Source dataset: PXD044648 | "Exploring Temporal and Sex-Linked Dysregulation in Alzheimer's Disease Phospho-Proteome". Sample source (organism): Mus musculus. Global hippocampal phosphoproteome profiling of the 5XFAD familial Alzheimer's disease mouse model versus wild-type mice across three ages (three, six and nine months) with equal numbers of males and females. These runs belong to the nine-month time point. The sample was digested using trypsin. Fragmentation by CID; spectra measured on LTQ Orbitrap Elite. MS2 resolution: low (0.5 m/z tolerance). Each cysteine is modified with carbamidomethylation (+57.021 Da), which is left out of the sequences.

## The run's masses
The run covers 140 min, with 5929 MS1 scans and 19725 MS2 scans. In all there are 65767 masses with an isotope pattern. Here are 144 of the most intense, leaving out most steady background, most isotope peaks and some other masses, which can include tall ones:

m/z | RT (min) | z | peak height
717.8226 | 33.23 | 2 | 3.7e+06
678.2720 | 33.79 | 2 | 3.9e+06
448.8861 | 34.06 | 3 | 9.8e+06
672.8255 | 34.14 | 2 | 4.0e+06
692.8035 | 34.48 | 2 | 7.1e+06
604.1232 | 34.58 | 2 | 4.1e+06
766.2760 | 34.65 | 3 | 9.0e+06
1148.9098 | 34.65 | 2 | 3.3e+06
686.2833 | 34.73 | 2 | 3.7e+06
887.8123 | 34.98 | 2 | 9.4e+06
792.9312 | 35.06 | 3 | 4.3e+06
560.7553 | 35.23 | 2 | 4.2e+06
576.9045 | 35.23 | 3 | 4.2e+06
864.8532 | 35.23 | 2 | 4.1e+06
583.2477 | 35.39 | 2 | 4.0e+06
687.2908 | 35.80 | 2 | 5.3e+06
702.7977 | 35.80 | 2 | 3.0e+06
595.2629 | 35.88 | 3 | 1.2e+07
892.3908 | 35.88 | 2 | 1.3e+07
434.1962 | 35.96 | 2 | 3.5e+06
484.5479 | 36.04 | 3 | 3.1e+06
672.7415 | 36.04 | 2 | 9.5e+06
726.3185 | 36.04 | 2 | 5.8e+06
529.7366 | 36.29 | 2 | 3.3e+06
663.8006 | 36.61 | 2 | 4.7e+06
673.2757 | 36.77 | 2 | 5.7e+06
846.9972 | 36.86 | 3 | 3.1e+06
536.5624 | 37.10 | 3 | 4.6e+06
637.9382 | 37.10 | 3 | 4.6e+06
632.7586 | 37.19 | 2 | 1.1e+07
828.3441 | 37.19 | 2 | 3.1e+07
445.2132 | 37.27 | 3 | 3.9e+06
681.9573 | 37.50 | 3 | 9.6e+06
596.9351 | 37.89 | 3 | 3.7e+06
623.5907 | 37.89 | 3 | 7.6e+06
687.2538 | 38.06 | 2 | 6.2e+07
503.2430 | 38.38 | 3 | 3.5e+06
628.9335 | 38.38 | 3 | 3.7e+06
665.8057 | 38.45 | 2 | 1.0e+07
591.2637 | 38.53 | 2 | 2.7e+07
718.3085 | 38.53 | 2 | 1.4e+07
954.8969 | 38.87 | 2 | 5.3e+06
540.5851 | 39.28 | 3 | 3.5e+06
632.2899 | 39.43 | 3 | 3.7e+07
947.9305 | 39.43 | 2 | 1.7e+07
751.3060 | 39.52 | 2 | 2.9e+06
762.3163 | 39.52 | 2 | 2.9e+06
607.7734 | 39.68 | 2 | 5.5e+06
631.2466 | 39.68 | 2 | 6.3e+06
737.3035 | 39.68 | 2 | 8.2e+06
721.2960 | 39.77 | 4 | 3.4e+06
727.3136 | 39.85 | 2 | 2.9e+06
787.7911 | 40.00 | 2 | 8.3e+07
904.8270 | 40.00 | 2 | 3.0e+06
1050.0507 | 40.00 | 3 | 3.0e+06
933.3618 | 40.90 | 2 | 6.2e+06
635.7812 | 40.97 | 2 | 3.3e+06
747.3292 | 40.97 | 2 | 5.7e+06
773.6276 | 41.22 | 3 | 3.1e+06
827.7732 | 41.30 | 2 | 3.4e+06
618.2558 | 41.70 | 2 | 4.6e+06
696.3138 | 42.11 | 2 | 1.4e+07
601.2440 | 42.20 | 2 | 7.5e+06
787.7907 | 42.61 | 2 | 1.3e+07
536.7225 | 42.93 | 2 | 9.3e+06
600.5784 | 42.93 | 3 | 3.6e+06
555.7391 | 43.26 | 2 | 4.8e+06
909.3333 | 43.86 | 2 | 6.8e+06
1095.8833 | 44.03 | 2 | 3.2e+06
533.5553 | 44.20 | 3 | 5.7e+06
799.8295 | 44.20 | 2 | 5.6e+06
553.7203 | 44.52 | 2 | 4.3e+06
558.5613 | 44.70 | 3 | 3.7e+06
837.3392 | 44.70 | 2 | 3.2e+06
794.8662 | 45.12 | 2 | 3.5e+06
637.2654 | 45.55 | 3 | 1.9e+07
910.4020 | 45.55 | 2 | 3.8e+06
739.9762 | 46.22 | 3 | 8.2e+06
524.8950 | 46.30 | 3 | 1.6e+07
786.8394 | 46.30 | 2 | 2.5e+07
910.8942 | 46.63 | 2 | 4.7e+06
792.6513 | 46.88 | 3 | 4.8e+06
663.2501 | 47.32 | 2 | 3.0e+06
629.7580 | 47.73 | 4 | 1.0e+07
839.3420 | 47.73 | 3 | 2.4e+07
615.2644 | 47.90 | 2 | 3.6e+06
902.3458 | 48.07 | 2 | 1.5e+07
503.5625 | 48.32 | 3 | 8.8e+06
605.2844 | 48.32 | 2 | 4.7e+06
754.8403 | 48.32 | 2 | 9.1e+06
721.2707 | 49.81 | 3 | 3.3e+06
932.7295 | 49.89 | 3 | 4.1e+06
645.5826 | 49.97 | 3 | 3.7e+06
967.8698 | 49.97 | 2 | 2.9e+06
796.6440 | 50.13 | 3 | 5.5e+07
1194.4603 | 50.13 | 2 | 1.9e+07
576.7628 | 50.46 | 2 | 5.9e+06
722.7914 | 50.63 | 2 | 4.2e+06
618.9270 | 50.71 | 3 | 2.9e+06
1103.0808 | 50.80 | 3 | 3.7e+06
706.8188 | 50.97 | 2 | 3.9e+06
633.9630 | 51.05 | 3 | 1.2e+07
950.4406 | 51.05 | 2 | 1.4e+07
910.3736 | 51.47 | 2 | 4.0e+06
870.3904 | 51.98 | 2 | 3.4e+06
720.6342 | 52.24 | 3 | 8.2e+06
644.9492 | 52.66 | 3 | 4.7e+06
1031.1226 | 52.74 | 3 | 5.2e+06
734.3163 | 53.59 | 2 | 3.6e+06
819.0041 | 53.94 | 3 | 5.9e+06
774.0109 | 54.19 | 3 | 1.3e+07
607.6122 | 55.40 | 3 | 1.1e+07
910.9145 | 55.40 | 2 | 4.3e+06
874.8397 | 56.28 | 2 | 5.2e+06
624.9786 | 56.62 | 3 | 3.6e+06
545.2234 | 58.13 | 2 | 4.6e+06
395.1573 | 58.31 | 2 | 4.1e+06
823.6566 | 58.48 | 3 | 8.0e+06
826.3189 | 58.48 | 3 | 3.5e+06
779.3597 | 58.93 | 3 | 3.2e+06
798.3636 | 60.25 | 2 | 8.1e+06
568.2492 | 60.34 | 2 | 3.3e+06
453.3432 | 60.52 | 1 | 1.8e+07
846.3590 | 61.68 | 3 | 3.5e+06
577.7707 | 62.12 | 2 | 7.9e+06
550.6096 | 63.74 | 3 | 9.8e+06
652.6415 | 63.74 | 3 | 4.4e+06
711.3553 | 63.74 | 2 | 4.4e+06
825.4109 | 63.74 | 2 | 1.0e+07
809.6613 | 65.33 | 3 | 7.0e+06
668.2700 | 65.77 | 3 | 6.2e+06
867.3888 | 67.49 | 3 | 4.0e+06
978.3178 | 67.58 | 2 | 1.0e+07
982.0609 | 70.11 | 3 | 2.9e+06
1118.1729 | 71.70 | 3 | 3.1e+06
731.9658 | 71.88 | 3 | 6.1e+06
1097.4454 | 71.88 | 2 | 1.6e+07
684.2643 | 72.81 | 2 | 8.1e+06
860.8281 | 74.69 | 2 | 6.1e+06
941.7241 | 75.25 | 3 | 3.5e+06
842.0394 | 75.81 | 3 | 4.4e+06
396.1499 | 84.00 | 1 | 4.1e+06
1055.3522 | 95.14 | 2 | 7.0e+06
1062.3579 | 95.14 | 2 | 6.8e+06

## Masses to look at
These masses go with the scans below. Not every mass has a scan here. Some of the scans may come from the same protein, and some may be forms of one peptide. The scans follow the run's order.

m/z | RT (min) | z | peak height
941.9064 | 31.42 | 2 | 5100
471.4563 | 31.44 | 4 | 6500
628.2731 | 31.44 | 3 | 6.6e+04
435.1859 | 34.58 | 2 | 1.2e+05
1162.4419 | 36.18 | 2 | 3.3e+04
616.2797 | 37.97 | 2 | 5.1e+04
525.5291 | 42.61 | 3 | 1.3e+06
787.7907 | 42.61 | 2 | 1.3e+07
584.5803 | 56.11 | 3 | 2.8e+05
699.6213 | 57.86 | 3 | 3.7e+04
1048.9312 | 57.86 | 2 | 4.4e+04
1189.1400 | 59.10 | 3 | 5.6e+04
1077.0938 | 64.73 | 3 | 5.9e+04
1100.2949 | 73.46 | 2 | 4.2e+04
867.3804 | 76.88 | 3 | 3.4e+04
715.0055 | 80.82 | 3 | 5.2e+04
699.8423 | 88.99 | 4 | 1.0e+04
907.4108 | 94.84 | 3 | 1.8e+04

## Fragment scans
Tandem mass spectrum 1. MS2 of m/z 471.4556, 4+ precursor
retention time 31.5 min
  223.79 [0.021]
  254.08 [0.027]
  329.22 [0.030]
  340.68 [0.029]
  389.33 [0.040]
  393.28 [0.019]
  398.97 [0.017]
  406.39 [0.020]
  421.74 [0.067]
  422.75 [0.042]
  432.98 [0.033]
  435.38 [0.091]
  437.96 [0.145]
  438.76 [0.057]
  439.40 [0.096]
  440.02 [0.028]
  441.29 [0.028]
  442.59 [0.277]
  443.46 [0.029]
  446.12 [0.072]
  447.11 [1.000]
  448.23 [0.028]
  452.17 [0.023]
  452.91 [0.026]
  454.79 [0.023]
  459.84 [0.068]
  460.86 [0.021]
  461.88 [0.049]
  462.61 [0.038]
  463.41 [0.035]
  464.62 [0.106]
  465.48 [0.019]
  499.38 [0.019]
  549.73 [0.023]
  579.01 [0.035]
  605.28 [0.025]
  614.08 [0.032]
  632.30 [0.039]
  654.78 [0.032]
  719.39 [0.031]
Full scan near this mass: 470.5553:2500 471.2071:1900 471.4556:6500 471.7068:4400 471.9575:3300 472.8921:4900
Putative peptide: DRQEQQRAS[+79.9663]EEGGGQK
Estimated probability: 0.90
From: Golgi membrane protein 1 (Golm1, Q91XA2)
Peaks accounted for:
- b2-H2O, 254.08
- y4, 389.33
- p-H3PO4⁴⁺, 447.11
- y10²⁺, 549.73
- b10²⁺, 654.78
- b11²⁺, 719.39

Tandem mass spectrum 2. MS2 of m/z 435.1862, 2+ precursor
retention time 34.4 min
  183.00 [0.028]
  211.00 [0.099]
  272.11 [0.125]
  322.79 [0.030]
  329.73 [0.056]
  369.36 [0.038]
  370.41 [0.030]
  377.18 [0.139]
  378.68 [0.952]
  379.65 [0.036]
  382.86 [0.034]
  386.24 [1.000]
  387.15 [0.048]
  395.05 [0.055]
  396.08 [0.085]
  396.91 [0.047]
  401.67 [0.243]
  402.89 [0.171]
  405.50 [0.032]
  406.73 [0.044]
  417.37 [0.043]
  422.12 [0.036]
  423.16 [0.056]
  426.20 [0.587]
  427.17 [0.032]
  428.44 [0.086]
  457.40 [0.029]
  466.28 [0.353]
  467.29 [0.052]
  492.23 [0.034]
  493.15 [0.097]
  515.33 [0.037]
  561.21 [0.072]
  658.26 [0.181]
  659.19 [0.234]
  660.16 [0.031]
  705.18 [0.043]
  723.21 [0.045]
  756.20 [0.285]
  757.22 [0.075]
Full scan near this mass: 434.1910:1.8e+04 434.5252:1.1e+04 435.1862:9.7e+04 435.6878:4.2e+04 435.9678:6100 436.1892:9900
Putative peptide: LPS[+79.9663]DTEK
Estimated probability: 0.99
From: Reticulon-4 (Rtn4, Q99P72)
Peaks accounted for:
- b2, 211.00
- y6-H3PO4²⁺, 329.73
- y3, 377.18
- y6²⁺, 378.68
- p-H3PO4²⁺, 386.24
- b4-H3PO4, 395.05
- p-H2O²⁺, 426.20
- y4, 492.23
- b4, 493.15
- y5-H3PO4, 561.21
- y6-H3PO4, 658.26
- y5, 659.19
- y5 13C, 660.16
- b6-H2O, 705.18
- b6, 723.21
- y6, 756.20
- y6 13C, 757.22

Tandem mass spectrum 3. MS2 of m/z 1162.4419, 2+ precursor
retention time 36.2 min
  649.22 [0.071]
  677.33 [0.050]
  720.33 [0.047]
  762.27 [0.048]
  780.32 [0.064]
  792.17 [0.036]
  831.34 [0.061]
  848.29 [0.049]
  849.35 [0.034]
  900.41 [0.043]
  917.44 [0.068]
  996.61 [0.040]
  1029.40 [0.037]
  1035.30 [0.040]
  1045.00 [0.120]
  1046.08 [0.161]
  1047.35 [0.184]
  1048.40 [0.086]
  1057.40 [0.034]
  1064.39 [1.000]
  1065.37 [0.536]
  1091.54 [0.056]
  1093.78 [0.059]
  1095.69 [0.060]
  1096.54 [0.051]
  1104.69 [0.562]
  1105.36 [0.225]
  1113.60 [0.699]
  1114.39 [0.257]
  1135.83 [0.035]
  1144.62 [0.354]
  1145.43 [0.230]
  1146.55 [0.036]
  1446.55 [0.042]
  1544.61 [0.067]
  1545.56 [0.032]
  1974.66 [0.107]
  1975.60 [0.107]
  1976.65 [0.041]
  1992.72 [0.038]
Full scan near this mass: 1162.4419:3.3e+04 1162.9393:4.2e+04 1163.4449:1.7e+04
Putative peptide: HPDGEEDGNS[+79.9663]DQSQASEATGGR
Estimated probability: 0.80
Next best: HPDGEEDGNSDQS[+79.9663]QASEATGGR [0.05]
Same sequence; the site is what is uncertain.
From: Melanoma-associated antigen D1 (Maged2, Q9ER67)
Peaks accounted for (first sequence):
- y7, 677.33
- b7-H2O, 762.27
- b7, 780.32
- y20-H3PO4²⁺, 996.61
- y21-H3PO4²⁺, 1045.00
- b20²⁺, 1047.35
- y11, 1091.54
- y21²⁺, 1093.78
- p-H3PO4²⁺, 1113.60
- y15-H3PO4, 1446.55
- y15, 1544.61
- y15 13C, 1545.56
- y19, 1974.66
- y19 13C, 1975.60

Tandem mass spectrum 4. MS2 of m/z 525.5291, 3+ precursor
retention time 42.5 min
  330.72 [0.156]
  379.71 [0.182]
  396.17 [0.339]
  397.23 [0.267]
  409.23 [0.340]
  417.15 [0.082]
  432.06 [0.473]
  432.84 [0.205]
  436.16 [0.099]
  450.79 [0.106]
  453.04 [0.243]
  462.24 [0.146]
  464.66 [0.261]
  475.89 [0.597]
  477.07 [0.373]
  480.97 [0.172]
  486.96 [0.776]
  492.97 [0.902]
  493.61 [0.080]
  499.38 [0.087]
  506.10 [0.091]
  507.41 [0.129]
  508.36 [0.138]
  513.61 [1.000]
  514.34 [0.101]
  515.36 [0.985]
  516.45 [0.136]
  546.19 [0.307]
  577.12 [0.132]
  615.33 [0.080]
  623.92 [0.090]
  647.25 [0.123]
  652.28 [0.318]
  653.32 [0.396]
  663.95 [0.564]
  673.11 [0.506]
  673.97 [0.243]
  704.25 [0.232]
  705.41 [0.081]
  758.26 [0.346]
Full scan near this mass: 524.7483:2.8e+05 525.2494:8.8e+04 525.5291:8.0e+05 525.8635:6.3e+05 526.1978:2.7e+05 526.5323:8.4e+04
Putative peptide: DDDAETGLT[+79.9663]DGEEK
Estimated probability: 0.99
From: Synaptotagmin-1 (Syt1, P46096)
Peaks accounted for:
- y6²⁺, 379.71
- b8²⁺, 409.23
- b4, 417.15
- y7²⁺, 436.16
- b9-H3PO4²⁺, 450.79
- y4, 462.24
- y8²⁺, 464.66
- p-H3PO4³⁺, 492.97
- b10-H3PO4²⁺, 508.36
- y9²⁺, 515.36
- b5, 546.19
- y5, 577.12
- y11²⁺, 615.33
- y12-H3PO4²⁺, 623.92
- b6, 647.25
- y12²⁺, 673.11
- b7, 704.25
- b7 13C, 705.41
- y6, 758.26

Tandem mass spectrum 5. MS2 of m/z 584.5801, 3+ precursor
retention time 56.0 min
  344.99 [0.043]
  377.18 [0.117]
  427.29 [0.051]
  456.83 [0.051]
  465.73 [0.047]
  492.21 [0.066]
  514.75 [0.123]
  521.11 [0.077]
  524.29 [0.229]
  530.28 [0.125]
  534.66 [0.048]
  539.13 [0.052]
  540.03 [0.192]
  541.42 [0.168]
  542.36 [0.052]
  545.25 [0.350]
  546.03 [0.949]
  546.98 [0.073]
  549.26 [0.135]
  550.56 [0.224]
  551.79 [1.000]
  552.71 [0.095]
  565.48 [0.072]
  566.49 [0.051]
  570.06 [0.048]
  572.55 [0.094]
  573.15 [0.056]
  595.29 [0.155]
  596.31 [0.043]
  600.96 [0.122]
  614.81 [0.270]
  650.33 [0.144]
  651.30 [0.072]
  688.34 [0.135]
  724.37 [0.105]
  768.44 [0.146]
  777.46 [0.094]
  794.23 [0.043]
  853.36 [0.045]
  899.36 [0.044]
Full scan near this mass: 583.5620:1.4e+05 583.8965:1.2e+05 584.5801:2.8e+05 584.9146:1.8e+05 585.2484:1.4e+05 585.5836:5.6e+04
Putative peptide: VVS[+79.9663]STSEEEEAFTEK
Estimated probability: 0.50
Next best: VVSS[+79.9663]TSEEEEAFTEK [0.35]; VVSSTS[+79.9663]EEEEAFTEK [0.05]; VVSST[+79.9663]SEEEEAFTEK [0.05]
Same sequence; the site is what is uncertain.
From: Oxidation resistance protein 1 (Oxr1, Q4KMM3)
Peaks accounted for (first sequence):
- y3, 377.18
- y7²⁺, 427.29
- b9-H3PO4²⁺, 465.73
- b9²⁺, 514.75
- y4, 524.29
- b10-H3PO4²⁺, 530.28
- p-H3PO4³⁺, 551.79
- y5, 595.29
- y5 13C, 596.31
- b11²⁺, 614.81
- y11²⁺, 650.33
- b12²⁺, 688.34
- y6, 724.37
- y13-H2O²⁺, 768.44
- y13²⁺, 777.46
- y7, 853.36
- b8, 899.36

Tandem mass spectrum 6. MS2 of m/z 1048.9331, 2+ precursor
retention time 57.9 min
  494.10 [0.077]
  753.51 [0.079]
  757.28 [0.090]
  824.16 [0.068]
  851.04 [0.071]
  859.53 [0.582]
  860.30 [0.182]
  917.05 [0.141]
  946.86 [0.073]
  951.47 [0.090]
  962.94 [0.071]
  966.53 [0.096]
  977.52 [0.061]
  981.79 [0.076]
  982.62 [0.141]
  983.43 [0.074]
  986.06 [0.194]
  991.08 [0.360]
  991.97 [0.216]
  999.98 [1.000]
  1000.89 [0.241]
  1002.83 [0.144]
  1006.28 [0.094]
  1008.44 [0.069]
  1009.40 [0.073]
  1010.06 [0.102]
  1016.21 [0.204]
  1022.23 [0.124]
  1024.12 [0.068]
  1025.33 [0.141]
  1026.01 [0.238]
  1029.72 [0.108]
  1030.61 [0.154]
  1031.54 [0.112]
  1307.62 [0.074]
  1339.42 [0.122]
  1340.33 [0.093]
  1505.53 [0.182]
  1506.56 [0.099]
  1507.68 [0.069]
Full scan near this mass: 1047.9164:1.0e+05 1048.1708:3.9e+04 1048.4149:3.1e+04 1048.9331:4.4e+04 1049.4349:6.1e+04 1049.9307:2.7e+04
Putative peptide: S[+79.9663]PDPDPTGQNALDDSAASMK
Estimated probability: 0.90
From: Aftiphilin (Aftph, Q80WT5)
Peaks accounted for:
- b5-H3PO4, 494.10
- y15²⁺, 753.51
- y8, 824.16
- y17²⁺, 859.53
- y18²⁺, 917.05
- p-H3PO4²⁺, 999.98
- y10, 1008.44
- y13, 1307.62
- y15, 1505.53
- y15 13C, 1506.56

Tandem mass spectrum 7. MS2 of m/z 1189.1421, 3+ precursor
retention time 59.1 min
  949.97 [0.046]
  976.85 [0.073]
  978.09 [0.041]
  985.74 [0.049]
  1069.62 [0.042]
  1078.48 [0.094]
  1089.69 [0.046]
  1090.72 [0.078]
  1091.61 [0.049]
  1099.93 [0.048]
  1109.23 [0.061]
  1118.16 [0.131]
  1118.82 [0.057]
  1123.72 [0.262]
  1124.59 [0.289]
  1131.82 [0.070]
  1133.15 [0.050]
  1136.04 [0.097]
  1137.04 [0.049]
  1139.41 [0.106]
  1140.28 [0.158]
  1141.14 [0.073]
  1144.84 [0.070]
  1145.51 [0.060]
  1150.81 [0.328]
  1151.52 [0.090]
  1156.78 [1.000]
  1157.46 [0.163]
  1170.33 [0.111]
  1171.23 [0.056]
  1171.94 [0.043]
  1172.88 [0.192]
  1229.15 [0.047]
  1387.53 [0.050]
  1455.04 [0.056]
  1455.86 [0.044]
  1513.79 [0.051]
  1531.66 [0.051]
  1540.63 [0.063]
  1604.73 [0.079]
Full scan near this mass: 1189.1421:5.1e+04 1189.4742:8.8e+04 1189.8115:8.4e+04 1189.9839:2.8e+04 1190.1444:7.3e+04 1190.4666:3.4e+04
Putative peptide: GQDNQDSSHQESSLQQEAGEDSVS[+79.9663]S[+79.9663]GETVELK
Estimated probability: 0.20
Next best: GQDNQDSSHQESSLQQEAGEDSVSS[+79.9663]GET[+79.9663]VELK [0.10]; GQDNQDSSHQESSLQQEAGEDSVS[+79.9663]SGET[+79.9663]VELK [0.10]; GQDNQDSSHQESSLQQEAGEDS[+79.9663]VSS[+79.9663]GETVELK [0.10]
Same sequence; the site is what is uncertain.
From: Oxidation resistance protein 1 (Oxr1, Q4KMM3), if the peptide is right
Peaks accounted for (first sequence):
- b17²⁺, 949.97
- b20²⁺, 1078.48
- y20-H2O²⁺, 1118.16
- b21²⁺, 1136.04
- p-H3PO4³⁺, 1156.78
- b23²⁺, 1229.15
- b14, 1513.79
- b30-H3PO4²⁺, 1604.73

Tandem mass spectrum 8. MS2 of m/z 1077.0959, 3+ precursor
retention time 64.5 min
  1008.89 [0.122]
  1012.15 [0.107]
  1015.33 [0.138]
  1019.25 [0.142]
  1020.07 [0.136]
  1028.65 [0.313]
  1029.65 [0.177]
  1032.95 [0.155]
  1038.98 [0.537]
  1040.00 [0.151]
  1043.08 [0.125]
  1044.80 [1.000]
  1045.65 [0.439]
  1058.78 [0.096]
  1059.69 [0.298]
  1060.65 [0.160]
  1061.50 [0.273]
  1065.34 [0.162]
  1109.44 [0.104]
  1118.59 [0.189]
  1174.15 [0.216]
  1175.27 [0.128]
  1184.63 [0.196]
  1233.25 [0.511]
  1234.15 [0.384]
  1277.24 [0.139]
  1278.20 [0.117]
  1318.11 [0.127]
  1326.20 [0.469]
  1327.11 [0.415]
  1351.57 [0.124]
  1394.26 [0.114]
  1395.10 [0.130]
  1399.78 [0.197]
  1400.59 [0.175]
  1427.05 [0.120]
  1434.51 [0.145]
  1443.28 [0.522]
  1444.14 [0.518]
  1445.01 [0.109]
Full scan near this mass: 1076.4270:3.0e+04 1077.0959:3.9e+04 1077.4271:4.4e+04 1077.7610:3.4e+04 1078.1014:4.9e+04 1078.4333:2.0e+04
Putative peptide: STGVSFWTQDSDENEQERQSDTEDGS[+79.9663]SK
Estimated probability: 0.15
Next best: STGVSFWTQDSDENEQERQSDTEDGSS[+79.9663]K [0.15]; STGVSFWTQDSDENEQERQS[+79.9663]DTEDGSSK [0.15]; STGVSFWTQDS[+79.9663]DENEQERQSDTEDGSSK [0.10]
Same sequence; the site is what is uncertain.
From: Protein phosphatase 1 regulatory subunit 12A (Ppp1r12a, Q9DBR7), if the peptide is right
Peaks accounted for (first sequence):
- y18-H3PO4²⁺, 1012.15
- p-H3PO4³⁺, 1044.80
- b10, 1109.44
- y19²⁺, 1118.59
- y21²⁺, 1233.25
- y22-H3PO4²⁺, 1277.24
- y22²⁺, 1326.20
- y24-H3PO4²⁺, 1394.26
- y23²⁺, 1399.78
- y24²⁺, 1443.28

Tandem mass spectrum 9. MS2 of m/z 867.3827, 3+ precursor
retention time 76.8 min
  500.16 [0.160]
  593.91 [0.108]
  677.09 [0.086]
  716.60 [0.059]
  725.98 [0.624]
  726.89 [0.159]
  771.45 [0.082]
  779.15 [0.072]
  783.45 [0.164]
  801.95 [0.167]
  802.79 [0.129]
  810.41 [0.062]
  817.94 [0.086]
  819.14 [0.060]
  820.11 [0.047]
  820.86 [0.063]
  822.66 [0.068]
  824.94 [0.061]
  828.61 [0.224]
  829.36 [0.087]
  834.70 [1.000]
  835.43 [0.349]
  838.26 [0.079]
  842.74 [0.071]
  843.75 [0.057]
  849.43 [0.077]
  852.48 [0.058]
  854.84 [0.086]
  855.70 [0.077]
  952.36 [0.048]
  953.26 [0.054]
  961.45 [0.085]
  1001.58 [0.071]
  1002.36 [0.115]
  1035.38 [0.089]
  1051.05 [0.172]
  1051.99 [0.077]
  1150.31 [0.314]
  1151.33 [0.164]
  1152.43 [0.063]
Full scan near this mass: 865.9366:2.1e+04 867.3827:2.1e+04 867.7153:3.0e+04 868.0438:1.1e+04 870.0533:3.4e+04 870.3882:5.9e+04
Putative peptide: VVTTHS[+79.9663]SGWDPS[+79.9663]PGASFQVPEVR
Estimated probability: 0.35
Next best: VVTTHSS[+79.9663]GWDPS[+79.9663]PGASFQVPEVR [0.25]; VVTT[+79.9663]HSSGWDPS[+79.9663]PGASFQVPEVR [0.20]; VVT[+79.9663]THSSGWDPS[+79.9663]PGASFQVPEVR [0.20]
Same sequence; the site is what is uncertain.
From: MAP6 domain-containing protein 1 (Map6d1, Q14BB9)
Peaks accounted for (first sequence):
- y4, 500.16
- y11²⁺, 593.91
- y13-H3PO4²⁺ or y12²⁺, 677.09
- y13²⁺, 725.98
- b15-H3PO4²⁺, 771.45
- y14²⁺, 783.45
- p-H3PO4³⁺, 834.70
- b8, 849.43
- b16-H2O²⁺, 854.84
- b18-H3PO4²⁺, 952.36
- y8, 961.45
- b18²⁺, 1001.58
- b19-H3PO4²⁺, 1002.36
- b9, 1035.38
- b19²⁺, 1051.05
- b10, 1150.31
- b10 13C, 1151.33

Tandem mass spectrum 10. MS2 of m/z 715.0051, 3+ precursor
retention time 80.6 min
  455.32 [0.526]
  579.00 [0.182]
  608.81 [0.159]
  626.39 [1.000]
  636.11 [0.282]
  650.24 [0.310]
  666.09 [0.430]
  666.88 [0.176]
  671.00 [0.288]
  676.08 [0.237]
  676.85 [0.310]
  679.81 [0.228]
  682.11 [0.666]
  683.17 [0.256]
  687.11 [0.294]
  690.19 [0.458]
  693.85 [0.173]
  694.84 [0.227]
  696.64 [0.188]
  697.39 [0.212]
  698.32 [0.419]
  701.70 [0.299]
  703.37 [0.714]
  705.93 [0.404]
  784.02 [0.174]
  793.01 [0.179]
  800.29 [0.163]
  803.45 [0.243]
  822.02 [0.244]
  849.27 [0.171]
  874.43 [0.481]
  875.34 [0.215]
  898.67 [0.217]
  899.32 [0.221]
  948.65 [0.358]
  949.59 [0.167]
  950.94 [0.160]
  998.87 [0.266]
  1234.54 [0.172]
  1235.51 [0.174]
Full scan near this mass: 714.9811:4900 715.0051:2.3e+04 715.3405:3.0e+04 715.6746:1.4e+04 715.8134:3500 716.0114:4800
Putative peptide: KES[+79.9663]SCVESVKEEKPAEVK
Estimated probability: 0.40
Next best: KESS[+79.9663]CVESVKEEKPAEVK [0.35]; KESSCVES[+79.9663]VKEEKPAEVK [0.10]
Same sequence; the site is what is uncertain.
From: N-acetyltransferase ESCO1 (Esco1, Q69Z69)
Peaks accounted for (first sequence):
- y10²⁺, 579.00
- p-H3PO4³⁺, 682.11
- y12²⁺, 687.11
- y7 or b14-H3PO4²⁺, 800.29
- b14²⁺, 849.27
- b17²⁺ or y17-H2O²⁺, 998.87

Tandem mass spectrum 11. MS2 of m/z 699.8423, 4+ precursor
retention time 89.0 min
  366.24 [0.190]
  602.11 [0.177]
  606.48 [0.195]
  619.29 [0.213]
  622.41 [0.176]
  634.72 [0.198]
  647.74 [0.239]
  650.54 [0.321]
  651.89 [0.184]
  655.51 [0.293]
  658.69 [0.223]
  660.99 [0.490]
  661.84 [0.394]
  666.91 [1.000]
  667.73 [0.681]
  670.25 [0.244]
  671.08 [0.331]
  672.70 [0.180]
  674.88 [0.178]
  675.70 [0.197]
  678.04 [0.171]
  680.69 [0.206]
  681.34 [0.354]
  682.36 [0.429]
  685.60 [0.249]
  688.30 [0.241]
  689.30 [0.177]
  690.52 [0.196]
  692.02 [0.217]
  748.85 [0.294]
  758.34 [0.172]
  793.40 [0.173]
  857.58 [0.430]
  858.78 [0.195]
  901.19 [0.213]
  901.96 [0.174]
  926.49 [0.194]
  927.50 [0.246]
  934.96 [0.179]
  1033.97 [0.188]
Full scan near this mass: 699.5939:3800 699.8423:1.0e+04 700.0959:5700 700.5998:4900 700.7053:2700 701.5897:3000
Putative peptide: no peptide assigned

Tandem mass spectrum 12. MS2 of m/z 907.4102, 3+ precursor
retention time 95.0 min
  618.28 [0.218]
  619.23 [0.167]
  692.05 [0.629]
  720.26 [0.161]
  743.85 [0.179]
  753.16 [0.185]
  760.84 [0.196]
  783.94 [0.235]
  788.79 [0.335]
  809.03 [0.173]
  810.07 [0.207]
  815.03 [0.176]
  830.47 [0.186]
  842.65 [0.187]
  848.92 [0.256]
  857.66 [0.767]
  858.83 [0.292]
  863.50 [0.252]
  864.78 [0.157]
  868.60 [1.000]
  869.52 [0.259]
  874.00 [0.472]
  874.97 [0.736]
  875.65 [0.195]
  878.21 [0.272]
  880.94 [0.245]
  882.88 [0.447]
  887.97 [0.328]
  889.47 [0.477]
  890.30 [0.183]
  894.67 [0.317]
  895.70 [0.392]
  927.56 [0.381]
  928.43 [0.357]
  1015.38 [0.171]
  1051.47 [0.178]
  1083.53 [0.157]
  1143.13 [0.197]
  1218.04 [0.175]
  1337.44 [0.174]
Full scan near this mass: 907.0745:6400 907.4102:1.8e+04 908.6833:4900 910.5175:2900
Putative peptide: GS[+79.9663]GS[+79.9663]VDETLFALPAASEPVIPSSAEK as its M+1 isotope
Estimated probability: 0.55
Next best: GSGS[+79.9663]VDET[+79.9663]LFALPAASEPVIPSSAEK as its M+1 isotope [0.20]; GS[+79.9663]GSVDET[+79.9663]LFALPAASEPVIPSSAEK as its M+1 isotope [0.15]
Same sequence; the site is what is uncertain.
From: Reticulon-4 (Rtn4, Q99P72)
Peaks accounted for (first sequence):
- y6, 618.28
- y14²⁺, 692.05
- b14²⁺, 753.16
- y16²⁺, 783.94
- b15²⁺, 788.79
- y8, 830.47
- y17²⁺, 857.66
- p-H3PO4³⁺, 874.00
- b17-H2O²⁺, 887.97
- y9, 927.56
- b20²⁺ or b21-H3PO4²⁺, 1051.47
- b12, 1337.44

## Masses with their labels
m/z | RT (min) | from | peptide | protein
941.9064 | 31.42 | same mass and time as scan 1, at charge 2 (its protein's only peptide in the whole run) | DRQEQQRAS[+79.9663]EEGGGQK | Golm1 (rests on one peptide)
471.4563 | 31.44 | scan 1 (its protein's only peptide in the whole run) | DRQEQQRAS[+79.9663]EEGGGQK | Golm1 (rests on one peptide)
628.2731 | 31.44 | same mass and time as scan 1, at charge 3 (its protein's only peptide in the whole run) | DRQEQQRAS[+79.9663]EEGGGQK | Golm1 (rests on one peptide)
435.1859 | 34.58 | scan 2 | LPS[+79.9663]DTEK | Rtn4
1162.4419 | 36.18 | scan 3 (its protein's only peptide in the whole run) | HPDGEEDGNS[+79.9663]DQSQASEATGGR (site uncertain) | Maged2 (rests on one peptide)
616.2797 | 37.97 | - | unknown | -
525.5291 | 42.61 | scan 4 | DDDAETGLT[+79.9663]DGEEK | Syt1
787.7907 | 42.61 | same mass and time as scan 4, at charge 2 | DDDAETGLT[+79.9663]DGEEK | Syt1
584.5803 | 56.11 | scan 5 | VVS[+79.9663]STSEEEEAFTEK (site uncertain) | Oxr1
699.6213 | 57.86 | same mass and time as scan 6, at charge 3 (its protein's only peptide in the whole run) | S[+79.9663]PDPDPTGQNALDDSAASMK | Aftph (rests on one peptide)
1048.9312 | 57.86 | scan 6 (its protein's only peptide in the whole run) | S[+79.9663]PDPDPTGQNALDDSAASMK | Aftph (rests on one peptide)
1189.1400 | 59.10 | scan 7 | GQDNQDSSHQESSLQQEAGEDSVS[+79.9663]S[+79.9663]GETVELK (only a guess) | Oxr1, if the peptide is right
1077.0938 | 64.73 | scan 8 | STGVSFWTQDSDENEQERQSDTEDGS[+79.9663]SK (only a guess) | Ppp1r12a, if the peptide is right
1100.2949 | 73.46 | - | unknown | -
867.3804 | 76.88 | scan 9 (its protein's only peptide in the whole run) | VVTTHS[+79.9663]SGWDPS[+79.9663]PGASFQVPEVR (site uncertain) | Map6d1 (rests on one peptide)
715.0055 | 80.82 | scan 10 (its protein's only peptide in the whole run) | KES[+79.9663]SCVESVKEEKPAEVK (site uncertain) | Esco1 (rests on one peptide)
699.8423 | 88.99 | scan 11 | unknown | -
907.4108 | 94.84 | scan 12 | GS[+79.9663]GS[+79.9663]VDETLFALPAASEPVIPSSAEK as its M+1 isotope (site uncertain) | Rtn4

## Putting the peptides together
- Scans 2 and 12: 2 peptides of Reticulon-4 (Rtn4, Q99P72). These scans cover residues 164-189 and 951-957 of its 1162 residues.